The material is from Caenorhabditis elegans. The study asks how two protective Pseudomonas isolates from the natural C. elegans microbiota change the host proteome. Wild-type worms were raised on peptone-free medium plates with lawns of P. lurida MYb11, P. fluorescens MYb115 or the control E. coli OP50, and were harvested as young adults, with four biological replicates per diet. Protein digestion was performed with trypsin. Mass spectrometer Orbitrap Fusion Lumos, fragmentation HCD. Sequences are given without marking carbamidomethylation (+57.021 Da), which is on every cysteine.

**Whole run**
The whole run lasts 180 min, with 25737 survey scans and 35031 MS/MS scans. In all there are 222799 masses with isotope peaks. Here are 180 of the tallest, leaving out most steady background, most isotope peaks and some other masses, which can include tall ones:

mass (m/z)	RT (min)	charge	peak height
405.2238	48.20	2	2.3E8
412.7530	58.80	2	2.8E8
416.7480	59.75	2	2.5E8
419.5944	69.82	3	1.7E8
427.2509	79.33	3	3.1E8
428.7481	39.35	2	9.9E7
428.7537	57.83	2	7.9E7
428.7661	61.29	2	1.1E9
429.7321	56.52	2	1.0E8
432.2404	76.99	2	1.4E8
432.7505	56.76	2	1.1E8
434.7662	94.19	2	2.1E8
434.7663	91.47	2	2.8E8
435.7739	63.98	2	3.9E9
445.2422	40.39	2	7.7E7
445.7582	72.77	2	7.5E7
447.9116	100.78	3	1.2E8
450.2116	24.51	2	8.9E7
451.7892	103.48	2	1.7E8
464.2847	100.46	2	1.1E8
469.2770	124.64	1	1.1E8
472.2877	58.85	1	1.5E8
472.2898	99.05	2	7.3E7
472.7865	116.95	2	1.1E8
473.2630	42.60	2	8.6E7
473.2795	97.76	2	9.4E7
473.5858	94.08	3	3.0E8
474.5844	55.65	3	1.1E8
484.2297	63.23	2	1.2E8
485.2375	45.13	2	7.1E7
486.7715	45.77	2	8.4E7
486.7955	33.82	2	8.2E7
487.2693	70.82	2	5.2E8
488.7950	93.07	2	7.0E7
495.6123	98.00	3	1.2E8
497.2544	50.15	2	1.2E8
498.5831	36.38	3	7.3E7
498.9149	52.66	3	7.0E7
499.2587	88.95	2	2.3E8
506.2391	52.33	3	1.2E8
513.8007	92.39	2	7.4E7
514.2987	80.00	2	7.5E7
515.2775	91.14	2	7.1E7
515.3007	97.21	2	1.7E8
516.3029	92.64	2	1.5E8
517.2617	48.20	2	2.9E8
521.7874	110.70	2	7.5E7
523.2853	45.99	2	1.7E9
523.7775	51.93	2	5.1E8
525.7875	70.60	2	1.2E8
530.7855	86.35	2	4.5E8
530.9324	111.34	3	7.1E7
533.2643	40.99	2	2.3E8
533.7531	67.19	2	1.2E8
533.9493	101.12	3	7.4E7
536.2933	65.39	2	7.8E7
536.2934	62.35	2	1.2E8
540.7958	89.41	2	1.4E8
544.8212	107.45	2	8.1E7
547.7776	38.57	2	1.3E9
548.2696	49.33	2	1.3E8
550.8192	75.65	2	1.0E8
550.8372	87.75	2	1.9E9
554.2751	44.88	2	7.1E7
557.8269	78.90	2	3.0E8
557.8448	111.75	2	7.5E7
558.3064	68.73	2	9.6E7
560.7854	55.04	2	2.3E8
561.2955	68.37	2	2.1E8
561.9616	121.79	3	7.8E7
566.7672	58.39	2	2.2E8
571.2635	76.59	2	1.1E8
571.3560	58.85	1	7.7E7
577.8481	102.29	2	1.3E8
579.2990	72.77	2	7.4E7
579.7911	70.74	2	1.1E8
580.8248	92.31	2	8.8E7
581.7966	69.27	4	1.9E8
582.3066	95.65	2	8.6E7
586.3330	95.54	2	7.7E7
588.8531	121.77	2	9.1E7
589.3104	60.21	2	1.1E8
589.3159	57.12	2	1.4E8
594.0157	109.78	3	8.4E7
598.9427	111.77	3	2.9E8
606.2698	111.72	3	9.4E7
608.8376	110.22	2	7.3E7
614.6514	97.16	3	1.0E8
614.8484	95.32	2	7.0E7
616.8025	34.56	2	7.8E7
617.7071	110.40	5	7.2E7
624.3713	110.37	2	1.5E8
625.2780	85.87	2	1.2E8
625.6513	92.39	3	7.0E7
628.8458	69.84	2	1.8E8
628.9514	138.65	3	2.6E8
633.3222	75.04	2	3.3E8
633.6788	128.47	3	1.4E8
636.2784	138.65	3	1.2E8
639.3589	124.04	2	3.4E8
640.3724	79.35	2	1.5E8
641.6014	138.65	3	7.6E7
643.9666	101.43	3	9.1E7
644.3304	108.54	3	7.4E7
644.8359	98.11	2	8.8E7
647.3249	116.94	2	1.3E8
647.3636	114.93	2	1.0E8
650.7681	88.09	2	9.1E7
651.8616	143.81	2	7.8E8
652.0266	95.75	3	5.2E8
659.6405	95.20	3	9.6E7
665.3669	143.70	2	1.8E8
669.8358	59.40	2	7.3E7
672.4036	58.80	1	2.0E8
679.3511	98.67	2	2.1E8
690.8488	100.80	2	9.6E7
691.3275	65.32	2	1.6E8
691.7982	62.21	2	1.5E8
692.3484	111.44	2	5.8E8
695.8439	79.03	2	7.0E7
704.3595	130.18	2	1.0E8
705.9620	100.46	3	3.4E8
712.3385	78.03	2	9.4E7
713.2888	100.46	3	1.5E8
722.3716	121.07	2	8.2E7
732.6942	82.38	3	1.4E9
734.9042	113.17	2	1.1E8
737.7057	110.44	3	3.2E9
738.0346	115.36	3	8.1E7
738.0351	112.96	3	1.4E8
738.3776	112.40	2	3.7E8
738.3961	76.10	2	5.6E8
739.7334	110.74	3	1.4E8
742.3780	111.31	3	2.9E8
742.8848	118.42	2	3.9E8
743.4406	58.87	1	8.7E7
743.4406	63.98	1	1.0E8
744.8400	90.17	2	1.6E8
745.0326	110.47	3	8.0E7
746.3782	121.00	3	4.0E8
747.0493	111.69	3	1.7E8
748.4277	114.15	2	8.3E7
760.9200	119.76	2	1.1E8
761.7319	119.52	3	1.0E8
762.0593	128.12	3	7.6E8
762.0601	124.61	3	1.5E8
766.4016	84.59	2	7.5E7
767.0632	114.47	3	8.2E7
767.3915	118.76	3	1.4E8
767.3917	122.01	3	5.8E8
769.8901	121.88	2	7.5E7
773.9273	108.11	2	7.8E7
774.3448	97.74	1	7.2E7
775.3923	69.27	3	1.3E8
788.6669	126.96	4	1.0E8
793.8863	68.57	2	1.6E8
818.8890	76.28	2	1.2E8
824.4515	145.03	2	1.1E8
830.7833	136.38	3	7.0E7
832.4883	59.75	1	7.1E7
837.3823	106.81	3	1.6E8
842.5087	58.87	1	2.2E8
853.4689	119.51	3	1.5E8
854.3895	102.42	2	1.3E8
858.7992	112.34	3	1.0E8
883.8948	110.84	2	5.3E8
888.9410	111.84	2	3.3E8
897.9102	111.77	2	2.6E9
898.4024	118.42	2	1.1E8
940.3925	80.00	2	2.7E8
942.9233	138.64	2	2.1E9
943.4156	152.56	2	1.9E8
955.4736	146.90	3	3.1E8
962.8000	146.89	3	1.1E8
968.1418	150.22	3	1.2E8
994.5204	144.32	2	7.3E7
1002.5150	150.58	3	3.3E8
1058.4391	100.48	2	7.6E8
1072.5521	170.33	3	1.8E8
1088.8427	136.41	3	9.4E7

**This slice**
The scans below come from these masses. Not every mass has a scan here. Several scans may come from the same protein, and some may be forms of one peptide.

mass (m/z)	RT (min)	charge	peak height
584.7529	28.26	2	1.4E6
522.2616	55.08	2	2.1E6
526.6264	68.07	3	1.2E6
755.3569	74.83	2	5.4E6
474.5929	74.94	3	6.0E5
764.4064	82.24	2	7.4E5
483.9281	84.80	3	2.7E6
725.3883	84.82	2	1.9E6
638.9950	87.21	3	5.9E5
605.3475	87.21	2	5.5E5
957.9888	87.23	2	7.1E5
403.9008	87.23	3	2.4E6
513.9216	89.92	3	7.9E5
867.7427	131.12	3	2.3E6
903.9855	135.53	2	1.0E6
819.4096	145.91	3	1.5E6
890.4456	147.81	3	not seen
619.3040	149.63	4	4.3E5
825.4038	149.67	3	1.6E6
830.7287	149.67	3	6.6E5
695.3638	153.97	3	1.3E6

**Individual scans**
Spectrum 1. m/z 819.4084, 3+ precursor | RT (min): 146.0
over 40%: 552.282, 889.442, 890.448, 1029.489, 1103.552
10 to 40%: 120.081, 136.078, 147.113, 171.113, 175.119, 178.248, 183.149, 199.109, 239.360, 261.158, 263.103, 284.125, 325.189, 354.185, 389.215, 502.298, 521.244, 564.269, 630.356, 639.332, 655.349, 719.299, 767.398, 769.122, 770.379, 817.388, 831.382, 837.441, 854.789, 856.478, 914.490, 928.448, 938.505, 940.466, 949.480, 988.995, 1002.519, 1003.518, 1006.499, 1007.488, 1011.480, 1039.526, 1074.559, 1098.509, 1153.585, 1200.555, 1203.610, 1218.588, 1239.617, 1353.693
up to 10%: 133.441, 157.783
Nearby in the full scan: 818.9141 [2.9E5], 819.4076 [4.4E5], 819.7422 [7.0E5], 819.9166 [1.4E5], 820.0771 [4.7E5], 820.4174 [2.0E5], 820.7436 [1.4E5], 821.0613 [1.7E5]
Possible sequences: {"TPPTLEQFDPLNPGEW(kyn)QLGAGGK": "85%", "other": "15%"}
Fragment matches: 1103.552 is y11; 1029.489 is b9; 552.282 is y11(2+); 389.215 is y5; 325.189 is int(PLN); 502.298 is y6; 767.398 is b7; 1006.499 is y10; 1200.555 is y12-NH3; 263.103 is int(FD); 120.081 is imm. F; 1011.480 is b9-H2O; 630.356 is y7; 284.125 is int(PGE); 949.480 is y9; 639.332 is b6; 1239.617 is b11; 1353.693 is b12; 171.113 is a2; 199.109 is b2; 261.158 is y3; 147.113 is y1

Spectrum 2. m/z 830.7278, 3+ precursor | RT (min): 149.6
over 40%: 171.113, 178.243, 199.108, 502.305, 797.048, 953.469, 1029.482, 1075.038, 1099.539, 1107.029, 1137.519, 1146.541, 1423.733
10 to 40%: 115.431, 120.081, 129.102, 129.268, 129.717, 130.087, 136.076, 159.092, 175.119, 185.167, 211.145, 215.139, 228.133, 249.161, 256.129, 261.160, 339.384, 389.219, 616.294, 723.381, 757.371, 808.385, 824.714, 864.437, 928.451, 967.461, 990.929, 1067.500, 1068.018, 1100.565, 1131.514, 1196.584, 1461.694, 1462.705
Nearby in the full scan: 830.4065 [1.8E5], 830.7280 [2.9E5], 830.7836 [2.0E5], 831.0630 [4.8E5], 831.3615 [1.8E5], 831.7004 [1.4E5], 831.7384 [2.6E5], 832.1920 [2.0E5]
Possible sequences: {"TPPTLEQFDPLNPGEWQLGAGGK and a potassium ion in place of a proton (+37.956 Da), position not fixed by the fragments": "40%", "other": "60%"}
Fragment matches: 1146.541 is y21(2+); 1137.519 is y11; 171.113 is a2; 502.305 is y6; 797.048 is y22(3+); 199.108 is b2; 1029.482 is b9; 990.929 is y18(2+); 389.219 is y5; 261.160 is y3; 1462.705 is y14 isotope; 1461.694 is y14; 824.714 is p-H2O(3+); 159.092 is imm. W; 129.102 is y1-H2O; 120.081 is imm. F; 130.087 is y1-NH3

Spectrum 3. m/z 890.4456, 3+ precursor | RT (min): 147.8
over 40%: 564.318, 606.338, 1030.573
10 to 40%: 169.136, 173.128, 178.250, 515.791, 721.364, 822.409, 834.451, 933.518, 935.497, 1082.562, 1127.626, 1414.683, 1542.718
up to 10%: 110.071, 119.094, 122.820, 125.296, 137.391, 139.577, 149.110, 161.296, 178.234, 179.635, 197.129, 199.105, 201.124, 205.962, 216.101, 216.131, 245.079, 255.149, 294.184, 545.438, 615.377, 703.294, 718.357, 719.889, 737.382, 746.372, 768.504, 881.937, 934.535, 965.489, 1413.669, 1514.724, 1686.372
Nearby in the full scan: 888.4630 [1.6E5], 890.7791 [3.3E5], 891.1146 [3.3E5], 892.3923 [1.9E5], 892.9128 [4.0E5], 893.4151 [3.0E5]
Possible sequences: {"SLQQDLHLFSEDEPPVIDGLNFR": "99%"}
Fragment matches: 564.318 is y10(2+); 1030.573 is y9; 606.338 is y5; 1127.626 is y10; 1542.718 is b13; 834.451 is y7; 935.497 is b8; 721.364 is y6; 1082.562 is b9; 515.791 is y9(2+); 822.409 is b7; 933.518 is y8; 1414.683 is b12 isotope; 173.128 is a2; 169.136 is int(PV-CO); 1413.669 is b12; 201.124 is b2; 294.184 is int(PPV); 197.129 is int(PV); 1514.724 is a13; 245.079 is int(ED); 110.071 is imm. H

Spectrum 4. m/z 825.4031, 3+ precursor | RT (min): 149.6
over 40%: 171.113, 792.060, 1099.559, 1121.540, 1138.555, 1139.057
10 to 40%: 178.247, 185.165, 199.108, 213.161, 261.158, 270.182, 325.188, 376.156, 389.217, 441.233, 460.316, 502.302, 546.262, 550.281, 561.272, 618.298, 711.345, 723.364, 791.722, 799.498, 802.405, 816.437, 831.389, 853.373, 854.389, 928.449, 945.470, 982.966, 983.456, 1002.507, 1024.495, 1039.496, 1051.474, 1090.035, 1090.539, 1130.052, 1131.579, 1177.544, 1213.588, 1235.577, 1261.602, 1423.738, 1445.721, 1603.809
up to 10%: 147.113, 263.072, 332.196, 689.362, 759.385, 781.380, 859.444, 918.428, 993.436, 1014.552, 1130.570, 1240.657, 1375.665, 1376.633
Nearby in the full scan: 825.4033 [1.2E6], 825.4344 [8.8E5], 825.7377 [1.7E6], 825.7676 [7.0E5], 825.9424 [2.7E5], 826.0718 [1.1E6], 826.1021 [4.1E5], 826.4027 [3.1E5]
Relative to scan 1, this peptide measures about 17.98 Da heavier. Recurring here: that scan's b2, y1, y3, y5 and y6.
Possible sequences: {"TPPTLEQFDPLNPGEWQLGAGGK and a sodium ion in place of a proton (+21.982 Da), position not fixed by the fragments": "90%"}
Fragment matches: 1139.057 is y21(2+) isotope; 171.113 is a2; 1138.555 is y21(2+); 1099.559 is y11; 792.060 is y22(3+) isotope; 199.108 is b2; 928.449 is y9-NH3; 791.722 is y22(3+); 389.217 is y5; 1051.474 is b9; 502.302 is y6; 550.281 is y11(2+); 1423.738 is y14; 1090.539 is y20(2+) isotope; 1130.052 is y21-NH3(2+); 1039.496 is y19(2+); 1002.507 is y10; 441.233 is int(PTLE); 945.470 is y9; 816.437 is y8; 261.158 is y3; 325.188 is int(PLN); 1261.602 is b11; 1213.588 is y12; 711.345 is int(PGEWQL); 982.966 is y18(2+); 1090.035 is y20(2+); 147.113 is y1; 332.196 is y4; 1375.665 is b12; 918.428 is y17(2+)

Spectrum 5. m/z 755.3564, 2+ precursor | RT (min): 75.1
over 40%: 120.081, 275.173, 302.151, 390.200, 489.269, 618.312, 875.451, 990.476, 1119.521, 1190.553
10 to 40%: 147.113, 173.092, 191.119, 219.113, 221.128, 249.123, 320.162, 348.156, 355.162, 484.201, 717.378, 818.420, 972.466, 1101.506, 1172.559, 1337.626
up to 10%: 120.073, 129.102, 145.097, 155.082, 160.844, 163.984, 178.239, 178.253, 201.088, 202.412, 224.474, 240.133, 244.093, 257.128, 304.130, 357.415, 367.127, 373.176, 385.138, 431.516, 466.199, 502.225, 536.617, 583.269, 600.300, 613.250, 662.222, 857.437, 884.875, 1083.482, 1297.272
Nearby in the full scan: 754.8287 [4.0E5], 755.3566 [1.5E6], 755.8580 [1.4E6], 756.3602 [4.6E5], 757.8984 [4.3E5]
Possible sequences: none found

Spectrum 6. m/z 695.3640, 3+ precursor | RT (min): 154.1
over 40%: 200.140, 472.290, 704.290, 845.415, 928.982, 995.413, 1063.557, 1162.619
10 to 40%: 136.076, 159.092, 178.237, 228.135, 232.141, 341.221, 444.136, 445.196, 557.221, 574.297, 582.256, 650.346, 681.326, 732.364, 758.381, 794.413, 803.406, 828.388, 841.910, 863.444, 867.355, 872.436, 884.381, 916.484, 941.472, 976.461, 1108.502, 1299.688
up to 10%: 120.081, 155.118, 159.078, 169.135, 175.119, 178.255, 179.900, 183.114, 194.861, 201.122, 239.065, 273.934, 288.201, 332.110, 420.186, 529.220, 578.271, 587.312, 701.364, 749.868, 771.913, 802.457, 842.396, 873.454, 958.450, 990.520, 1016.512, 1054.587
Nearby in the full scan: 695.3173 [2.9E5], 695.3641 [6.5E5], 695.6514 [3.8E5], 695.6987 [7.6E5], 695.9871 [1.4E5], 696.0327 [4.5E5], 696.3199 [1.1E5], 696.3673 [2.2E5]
Possible sequences: {"NLISDEIHVFLAGTQVDGR": "99%"}
Fragment matches: 200.140 is a2; 1063.557 is y10; 928.982 is y17(2+); 1162.619 is y11; 732.364 is y7; 228.135 is b2; 803.406 is y8; 872.436 is y16(2+); 916.484 is y9; 1299.688 is y12; 650.346 is y12(2+); 232.141 is y2; 341.221 is b3; 445.196 is int(ISDE); 574.297 is y5; 332.110 is int(SDE); 183.114 is int(IS-H2O); 175.119 is y1; 120.081 is imm. F; 201.122 is int(IS); 159.078 is int(GT)

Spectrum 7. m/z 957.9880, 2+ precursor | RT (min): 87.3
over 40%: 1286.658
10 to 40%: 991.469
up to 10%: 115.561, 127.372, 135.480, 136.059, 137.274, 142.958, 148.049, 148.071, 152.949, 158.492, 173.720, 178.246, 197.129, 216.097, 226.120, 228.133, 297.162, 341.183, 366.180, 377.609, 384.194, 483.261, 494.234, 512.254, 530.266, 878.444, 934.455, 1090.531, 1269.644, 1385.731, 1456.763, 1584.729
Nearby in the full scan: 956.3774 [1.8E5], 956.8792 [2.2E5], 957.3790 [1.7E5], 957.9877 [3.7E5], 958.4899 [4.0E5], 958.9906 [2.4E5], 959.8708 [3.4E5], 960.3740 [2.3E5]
Possible sequences: {"GSVQSAVPVVGPSVTCQSR": "90%"}
Fragment matches: 1286.658 is y12; 991.469 is y9; 1385.731 is y13; 1269.644 is y12-NH3; 1090.531 is y10; 512.254 is b6-H2O; 934.455 is y8; 226.120 is b3-H2O; 1456.763 is y14; 341.183 is int(VGPS); 197.129 is int(VP); 530.266 is b6

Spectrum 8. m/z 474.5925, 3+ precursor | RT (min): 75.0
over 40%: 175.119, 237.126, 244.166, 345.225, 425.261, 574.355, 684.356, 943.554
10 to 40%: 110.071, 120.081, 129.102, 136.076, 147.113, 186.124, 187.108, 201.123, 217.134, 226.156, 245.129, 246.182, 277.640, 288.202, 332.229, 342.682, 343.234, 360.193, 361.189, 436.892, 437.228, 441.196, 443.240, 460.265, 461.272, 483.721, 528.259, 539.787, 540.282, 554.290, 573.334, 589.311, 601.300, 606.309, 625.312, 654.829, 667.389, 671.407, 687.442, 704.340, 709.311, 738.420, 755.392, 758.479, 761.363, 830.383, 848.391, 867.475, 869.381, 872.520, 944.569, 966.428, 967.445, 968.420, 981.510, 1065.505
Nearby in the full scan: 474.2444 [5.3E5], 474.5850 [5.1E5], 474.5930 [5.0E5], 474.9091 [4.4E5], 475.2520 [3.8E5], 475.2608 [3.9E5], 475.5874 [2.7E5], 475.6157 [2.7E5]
Possible sequences: {"VDTYANALLEGKK": "99%"}
Fragment matches: 943.554 is y9; 574.355 is y5; 872.520 is y8; 147.113 is y1; 129.102 is y1-H2O; 461.272 is y4; 136.076 is imm. Y; 687.442 is y6; 332.229 is y3; 758.479 is y7; 187.108 is a2

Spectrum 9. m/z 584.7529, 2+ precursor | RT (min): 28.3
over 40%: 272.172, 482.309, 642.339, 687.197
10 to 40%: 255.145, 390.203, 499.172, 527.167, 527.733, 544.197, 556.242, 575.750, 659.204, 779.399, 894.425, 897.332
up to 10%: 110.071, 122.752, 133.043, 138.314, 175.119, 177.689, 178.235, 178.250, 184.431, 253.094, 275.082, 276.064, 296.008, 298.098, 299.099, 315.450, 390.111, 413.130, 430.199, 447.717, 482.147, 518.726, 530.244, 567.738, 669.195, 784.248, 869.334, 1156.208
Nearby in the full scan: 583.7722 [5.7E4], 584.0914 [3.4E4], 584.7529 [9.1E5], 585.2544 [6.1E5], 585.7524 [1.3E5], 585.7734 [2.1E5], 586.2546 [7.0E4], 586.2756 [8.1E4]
Possible sequences: {"GGCDHCPIPR": "99%"}
Fragment matches: 482.309 is y4; 642.339 is y5; 272.172 is y2; 687.197 is b6; 779.399 is y6; 390.203 is y6(2+); 897.332 is b8; 527.167 is b5; 575.750 is p-H2O(2+); 499.172 is a5; 894.425 is y7; 255.145 is y2-NH3; 659.204 is a6; 527.733 is y8(2+); 556.242 is y9(2+); 447.717 is y7(2+); 175.119 is y1; 869.334 is a8; 784.248 is b7; 275.082 is b3; 133.043 is imm. C(cam); 253.094 is int(DH); 518.726 is y8-H2O(2+); 110.071 is imm. H; 298.098 is int(HC); 390.111 is b4; 276.064 is int(CD)

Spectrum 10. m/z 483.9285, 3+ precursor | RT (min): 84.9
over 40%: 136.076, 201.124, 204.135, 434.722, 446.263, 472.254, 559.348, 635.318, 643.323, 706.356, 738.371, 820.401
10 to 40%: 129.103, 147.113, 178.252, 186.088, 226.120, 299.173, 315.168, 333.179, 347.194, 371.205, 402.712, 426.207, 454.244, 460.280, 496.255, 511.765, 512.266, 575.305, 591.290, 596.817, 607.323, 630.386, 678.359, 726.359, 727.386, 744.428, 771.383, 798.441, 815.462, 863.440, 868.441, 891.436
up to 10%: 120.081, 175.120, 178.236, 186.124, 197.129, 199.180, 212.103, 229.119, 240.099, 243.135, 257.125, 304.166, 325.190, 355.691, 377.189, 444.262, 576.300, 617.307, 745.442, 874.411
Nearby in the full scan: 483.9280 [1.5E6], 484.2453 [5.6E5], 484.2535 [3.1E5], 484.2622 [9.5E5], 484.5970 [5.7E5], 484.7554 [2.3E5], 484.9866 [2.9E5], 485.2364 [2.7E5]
Possible sequences: {"RVDTYANALLEGK": "99%"}
Fragment matches: 472.254 is b4; 635.318 is b5; 446.263 is y4; 706.356 is b6; 136.076 is imm. Y; 559.348 is y5; 820.401 is b7; 204.135 is y2; 371.205 is b3; 744.428 is y7; 333.179 is y3; 315.168 is y3-H2O; 630.386 is y6; 891.436 is b8; 607.323 is a5; 678.359 is a6; 186.088 is int(AN); 815.462 is y8; 454.244 is b4-H2O; 798.441 is y8-NH3; 863.440 is a8; 299.173 is int(NAL); 129.103 is y1-H2O; 147.113 is y1; 617.307 is b5-H2O; 243.135 is int(LE); 444.262 is a4; 120.081 is b2-NH3(2+); 257.125 is int(ANA); 186.124 is y2-H2O; 874.411 is b8-NH3

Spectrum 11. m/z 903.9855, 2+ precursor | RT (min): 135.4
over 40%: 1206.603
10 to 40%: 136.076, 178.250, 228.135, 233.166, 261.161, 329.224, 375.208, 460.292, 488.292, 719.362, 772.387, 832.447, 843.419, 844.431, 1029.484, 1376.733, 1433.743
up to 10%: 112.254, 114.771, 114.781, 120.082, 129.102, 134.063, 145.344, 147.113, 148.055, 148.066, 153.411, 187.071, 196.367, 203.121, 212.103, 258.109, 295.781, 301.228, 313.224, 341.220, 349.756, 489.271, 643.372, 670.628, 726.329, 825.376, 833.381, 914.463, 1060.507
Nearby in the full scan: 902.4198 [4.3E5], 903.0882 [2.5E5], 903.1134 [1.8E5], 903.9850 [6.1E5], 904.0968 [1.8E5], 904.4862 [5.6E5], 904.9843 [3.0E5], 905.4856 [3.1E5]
Possible sequences: {"IFIGGLPNYLTEDQVK": "99%"}
Fragment matches: 1206.603 is y10; 233.166 is a2; 261.161 is b2; 1433.743 is b13; 719.362 is y6; 228.135 is int(QV); 460.292 is a5; 1376.733 is y12; 832.447 is y7; 375.208 is int(FIGG); 488.292 is b5; 136.076 is imm. Y; 489.271 is y4; 212.103 is int(PN); 120.082 is imm. F; 147.113 is y1; 129.102 is y1-H2O; 341.220 is int(IGGL)

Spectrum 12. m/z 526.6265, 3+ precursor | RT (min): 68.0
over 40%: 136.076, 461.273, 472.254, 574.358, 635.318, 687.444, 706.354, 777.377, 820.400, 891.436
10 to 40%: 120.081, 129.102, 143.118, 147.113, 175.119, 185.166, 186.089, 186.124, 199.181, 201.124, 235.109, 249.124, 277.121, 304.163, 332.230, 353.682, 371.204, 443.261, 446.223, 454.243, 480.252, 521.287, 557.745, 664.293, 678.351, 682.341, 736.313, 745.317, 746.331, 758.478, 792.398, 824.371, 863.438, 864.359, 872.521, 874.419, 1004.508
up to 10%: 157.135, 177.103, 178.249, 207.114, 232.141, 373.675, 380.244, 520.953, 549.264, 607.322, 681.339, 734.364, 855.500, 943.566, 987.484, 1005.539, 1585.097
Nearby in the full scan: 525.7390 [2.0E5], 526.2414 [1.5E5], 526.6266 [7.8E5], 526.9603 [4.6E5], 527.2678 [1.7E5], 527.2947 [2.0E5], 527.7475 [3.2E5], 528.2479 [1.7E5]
Compared with scan 10, this peptide measures about 128.09 Da heavier. The peaks in common include scan 10's b3, b4, b5, b6, b7, b8 and y1. Shifted by that mass: that scan's y2 to 332.230 (y3 here), y3 to 461.273 (y4 here), y4 to 574.358 (y5 here), y5 to 687.444 (y6 here), y6 to 758.478 (y7 here).
Possible sequences: {"RVDTYANALLEGKK": "99%"}
Fragment matches: 635.318 is b5; 574.358 is y5; 706.354 is b6; 687.444 is y6; 820.400 is b7; 891.436 is b8; 472.254 is b4; 136.076 is imm. Y; 461.273 is y4; 872.521 is y8; 758.478 is y7; 446.223 is b8(2+); 332.230 is y3; 186.124 is int(GK); 863.438 is a8; 371.204 is b3; 792.398 is a7; 129.102 is y1-H2O; 1004.508 is b9; 147.113 is y1; 186.089 is int(AN); 120.081 is b2-NH3(2+); 353.682 is b6(2+); 443.261 is y4-H2O; 521.287 is p-NH3(3+) isotope; 874.419 is b8-NH3; 235.109 is int(YA); 454.243 is b4-H2O; 607.322 is a5; 855.500 is y8-NH3; 943.566 is y9; 207.114 is int(YA-CO); 177.103 is b3-H2O(2+); 520.953 is p-NH3(3+); 987.484 is b9-NH3

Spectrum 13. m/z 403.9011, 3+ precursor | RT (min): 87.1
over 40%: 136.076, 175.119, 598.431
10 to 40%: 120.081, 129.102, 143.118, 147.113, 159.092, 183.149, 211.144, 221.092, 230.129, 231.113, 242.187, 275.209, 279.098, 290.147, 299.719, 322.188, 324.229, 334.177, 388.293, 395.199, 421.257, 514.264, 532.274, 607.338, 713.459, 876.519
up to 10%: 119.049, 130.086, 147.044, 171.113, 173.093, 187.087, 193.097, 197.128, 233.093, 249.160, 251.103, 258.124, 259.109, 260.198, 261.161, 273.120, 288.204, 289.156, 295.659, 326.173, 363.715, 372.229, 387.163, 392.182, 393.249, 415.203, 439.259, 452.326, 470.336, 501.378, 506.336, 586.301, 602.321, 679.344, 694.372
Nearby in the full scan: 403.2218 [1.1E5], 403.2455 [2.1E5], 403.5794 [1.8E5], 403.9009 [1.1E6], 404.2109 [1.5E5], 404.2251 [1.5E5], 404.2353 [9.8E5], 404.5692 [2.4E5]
Possible sequences: {"YGLYDPILKK": "99%"}
Fragment matches: 136.076 is imm. Y; 598.431 is y5; 129.102 is y1-H2O; 388.293 is y3; 275.209 is y2; 147.113 is y1; 876.519 is y7; 334.177 is b3; 299.719 is y5(2+); 713.459 is y6; 221.092 is b2; 324.229 is int(PIL); 130.086 is y1-NH3; 501.378 is y4; 452.326 is int(PILK); 326.173 is int(DPI); 193.097 is a2; 439.259 is int(DPIL); 392.182 is int(LYD)

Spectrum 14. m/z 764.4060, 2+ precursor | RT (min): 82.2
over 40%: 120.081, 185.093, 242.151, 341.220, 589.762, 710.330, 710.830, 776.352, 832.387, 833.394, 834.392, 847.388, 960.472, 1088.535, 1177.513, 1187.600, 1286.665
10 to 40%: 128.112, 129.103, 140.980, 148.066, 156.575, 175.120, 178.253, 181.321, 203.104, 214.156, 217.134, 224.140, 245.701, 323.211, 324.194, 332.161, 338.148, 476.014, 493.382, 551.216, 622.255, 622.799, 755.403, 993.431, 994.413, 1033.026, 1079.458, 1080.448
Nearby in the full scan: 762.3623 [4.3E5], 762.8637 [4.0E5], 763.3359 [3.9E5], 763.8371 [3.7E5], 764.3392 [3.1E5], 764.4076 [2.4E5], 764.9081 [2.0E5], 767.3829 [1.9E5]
Possible sequences: {"QLVVQLACANQQR": "99%"}
Fragment matches: 1187.600 is y10; 847.388 is y7; 1088.535 is y9; 960.472 is y8; 341.220 is b3; 776.352 is y6; 242.151 is b2; 1286.665 is y11; 755.403 is p-H2O(2+); 214.156 is a2; 323.211 is b3-H2O; 224.140 is b2-H2O; 324.194 is b3-NH3; 175.120 is y1

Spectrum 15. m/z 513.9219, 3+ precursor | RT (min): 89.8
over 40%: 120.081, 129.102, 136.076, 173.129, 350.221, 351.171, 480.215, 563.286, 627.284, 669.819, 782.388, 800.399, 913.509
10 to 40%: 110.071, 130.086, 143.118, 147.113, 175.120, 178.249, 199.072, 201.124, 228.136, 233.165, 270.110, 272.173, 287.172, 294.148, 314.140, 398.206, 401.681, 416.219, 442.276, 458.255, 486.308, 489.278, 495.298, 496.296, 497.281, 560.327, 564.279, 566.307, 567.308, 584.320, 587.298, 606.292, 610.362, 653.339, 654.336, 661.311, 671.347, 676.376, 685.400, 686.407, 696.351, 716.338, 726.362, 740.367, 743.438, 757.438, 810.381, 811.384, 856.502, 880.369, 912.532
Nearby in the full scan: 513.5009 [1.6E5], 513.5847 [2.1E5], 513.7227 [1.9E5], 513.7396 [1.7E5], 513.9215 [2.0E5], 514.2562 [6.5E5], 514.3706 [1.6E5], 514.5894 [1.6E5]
Possible sequences: {"VLHYASELFEGM(ox)K": "99%"}
Fragment matches: 627.284 is y5; 120.081 is imm. F; 800.399 is b7; 563.286 is y5-CH4SO; 480.215 is y4; 136.076 is imm. Y; 351.171 is y3; 129.102 is y1-H2O; 782.388 is b7-H2O; 350.221 is b3; 584.320 is b5; 147.113 is y1; 416.219 is y4-CH4SO; 287.172 is y3-CH4SO; 671.347 is b6; 110.071 is imm. H; 294.148 is y2; 566.307 is b5-H2O; 740.367 is y6; 130.086 is y1-NH3; 653.339 is b6-H2O; 314.140 is y5(2+)

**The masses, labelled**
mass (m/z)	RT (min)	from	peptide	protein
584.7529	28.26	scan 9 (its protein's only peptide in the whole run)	GGCDHCPIPR	col-73 (rests on one peptide)
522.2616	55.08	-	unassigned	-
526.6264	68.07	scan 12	RVDTYANALLEGKK	kdp-1
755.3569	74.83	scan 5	unassigned	-
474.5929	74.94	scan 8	VDTYANALLEGKK	kdp-1
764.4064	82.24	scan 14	QLVVQLACANQQR	uaf-1
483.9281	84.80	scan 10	RVDTYANALLEGK	kdp-1
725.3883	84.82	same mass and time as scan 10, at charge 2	RVDTYANALLEGK	kdp-1
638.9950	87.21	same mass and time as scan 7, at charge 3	GSVQSAVPVVGPSVTCQSR	uaf-1
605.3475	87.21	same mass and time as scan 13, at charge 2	YGLYDPILKK	kdp-1
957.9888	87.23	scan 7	GSVQSAVPVVGPSVTCQSR	uaf-1
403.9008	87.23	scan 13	YGLYDPILKK	kdp-1
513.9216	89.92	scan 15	VLHYASELFEGM(ox)K	bcat-1
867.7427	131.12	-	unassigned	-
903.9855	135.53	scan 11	IFIGGLPNYLTEDQVK	uaf-1
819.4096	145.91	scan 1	TPPTLEQFDPLNPGEW(kyn)QLGAGGK	kdp-1
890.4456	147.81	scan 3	SLQQDLHLFSEDEPPVIDGLNFR	acs-22
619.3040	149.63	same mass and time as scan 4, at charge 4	TPPTLEQFDPLNPGEWQLGAGGK plus a sodium ion in place of a proton (+21.982 Da), site not determined	kdp-1
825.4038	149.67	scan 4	TPPTLEQFDPLNPGEWQLGAGGK plus a sodium ion in place of a proton (+21.982 Da), site not determined	kdp-1
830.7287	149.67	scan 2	TPPTLEQFDPLNPGEWQLGAGGK with a potassium ion in place of a proton (+37.956 Da); the site is not settled (only a guess)	kdp-1, if the peptide is right
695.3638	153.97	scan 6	NLISDEIHVFLAGTQVDGR	acs-22

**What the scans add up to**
- Scans 1, 4, 8, 10, 12 and 13: 5 peptides of KASH (Klarsicht/ANC-1/Syne Homology) Domain Protein (kdp-1, Q95PZ1). These scans cover residues 31-53 and 72-95 of its 145 residues. Scan 2 may belong here too.
- Scans 3 and 6: 2 peptides of Very long-chain fatty acid transport protein (acs-22, Q18916). These scans cover residues 200-218 and 221-243 of its 655 residues.
- Scans 7, 11 and 14: 3 peptides of Splicing factor U2AF 65 kDa subunit (uaf-1, P90978). These scans cover residues 166-184, 293-308 and 360-372 of its 496 residues.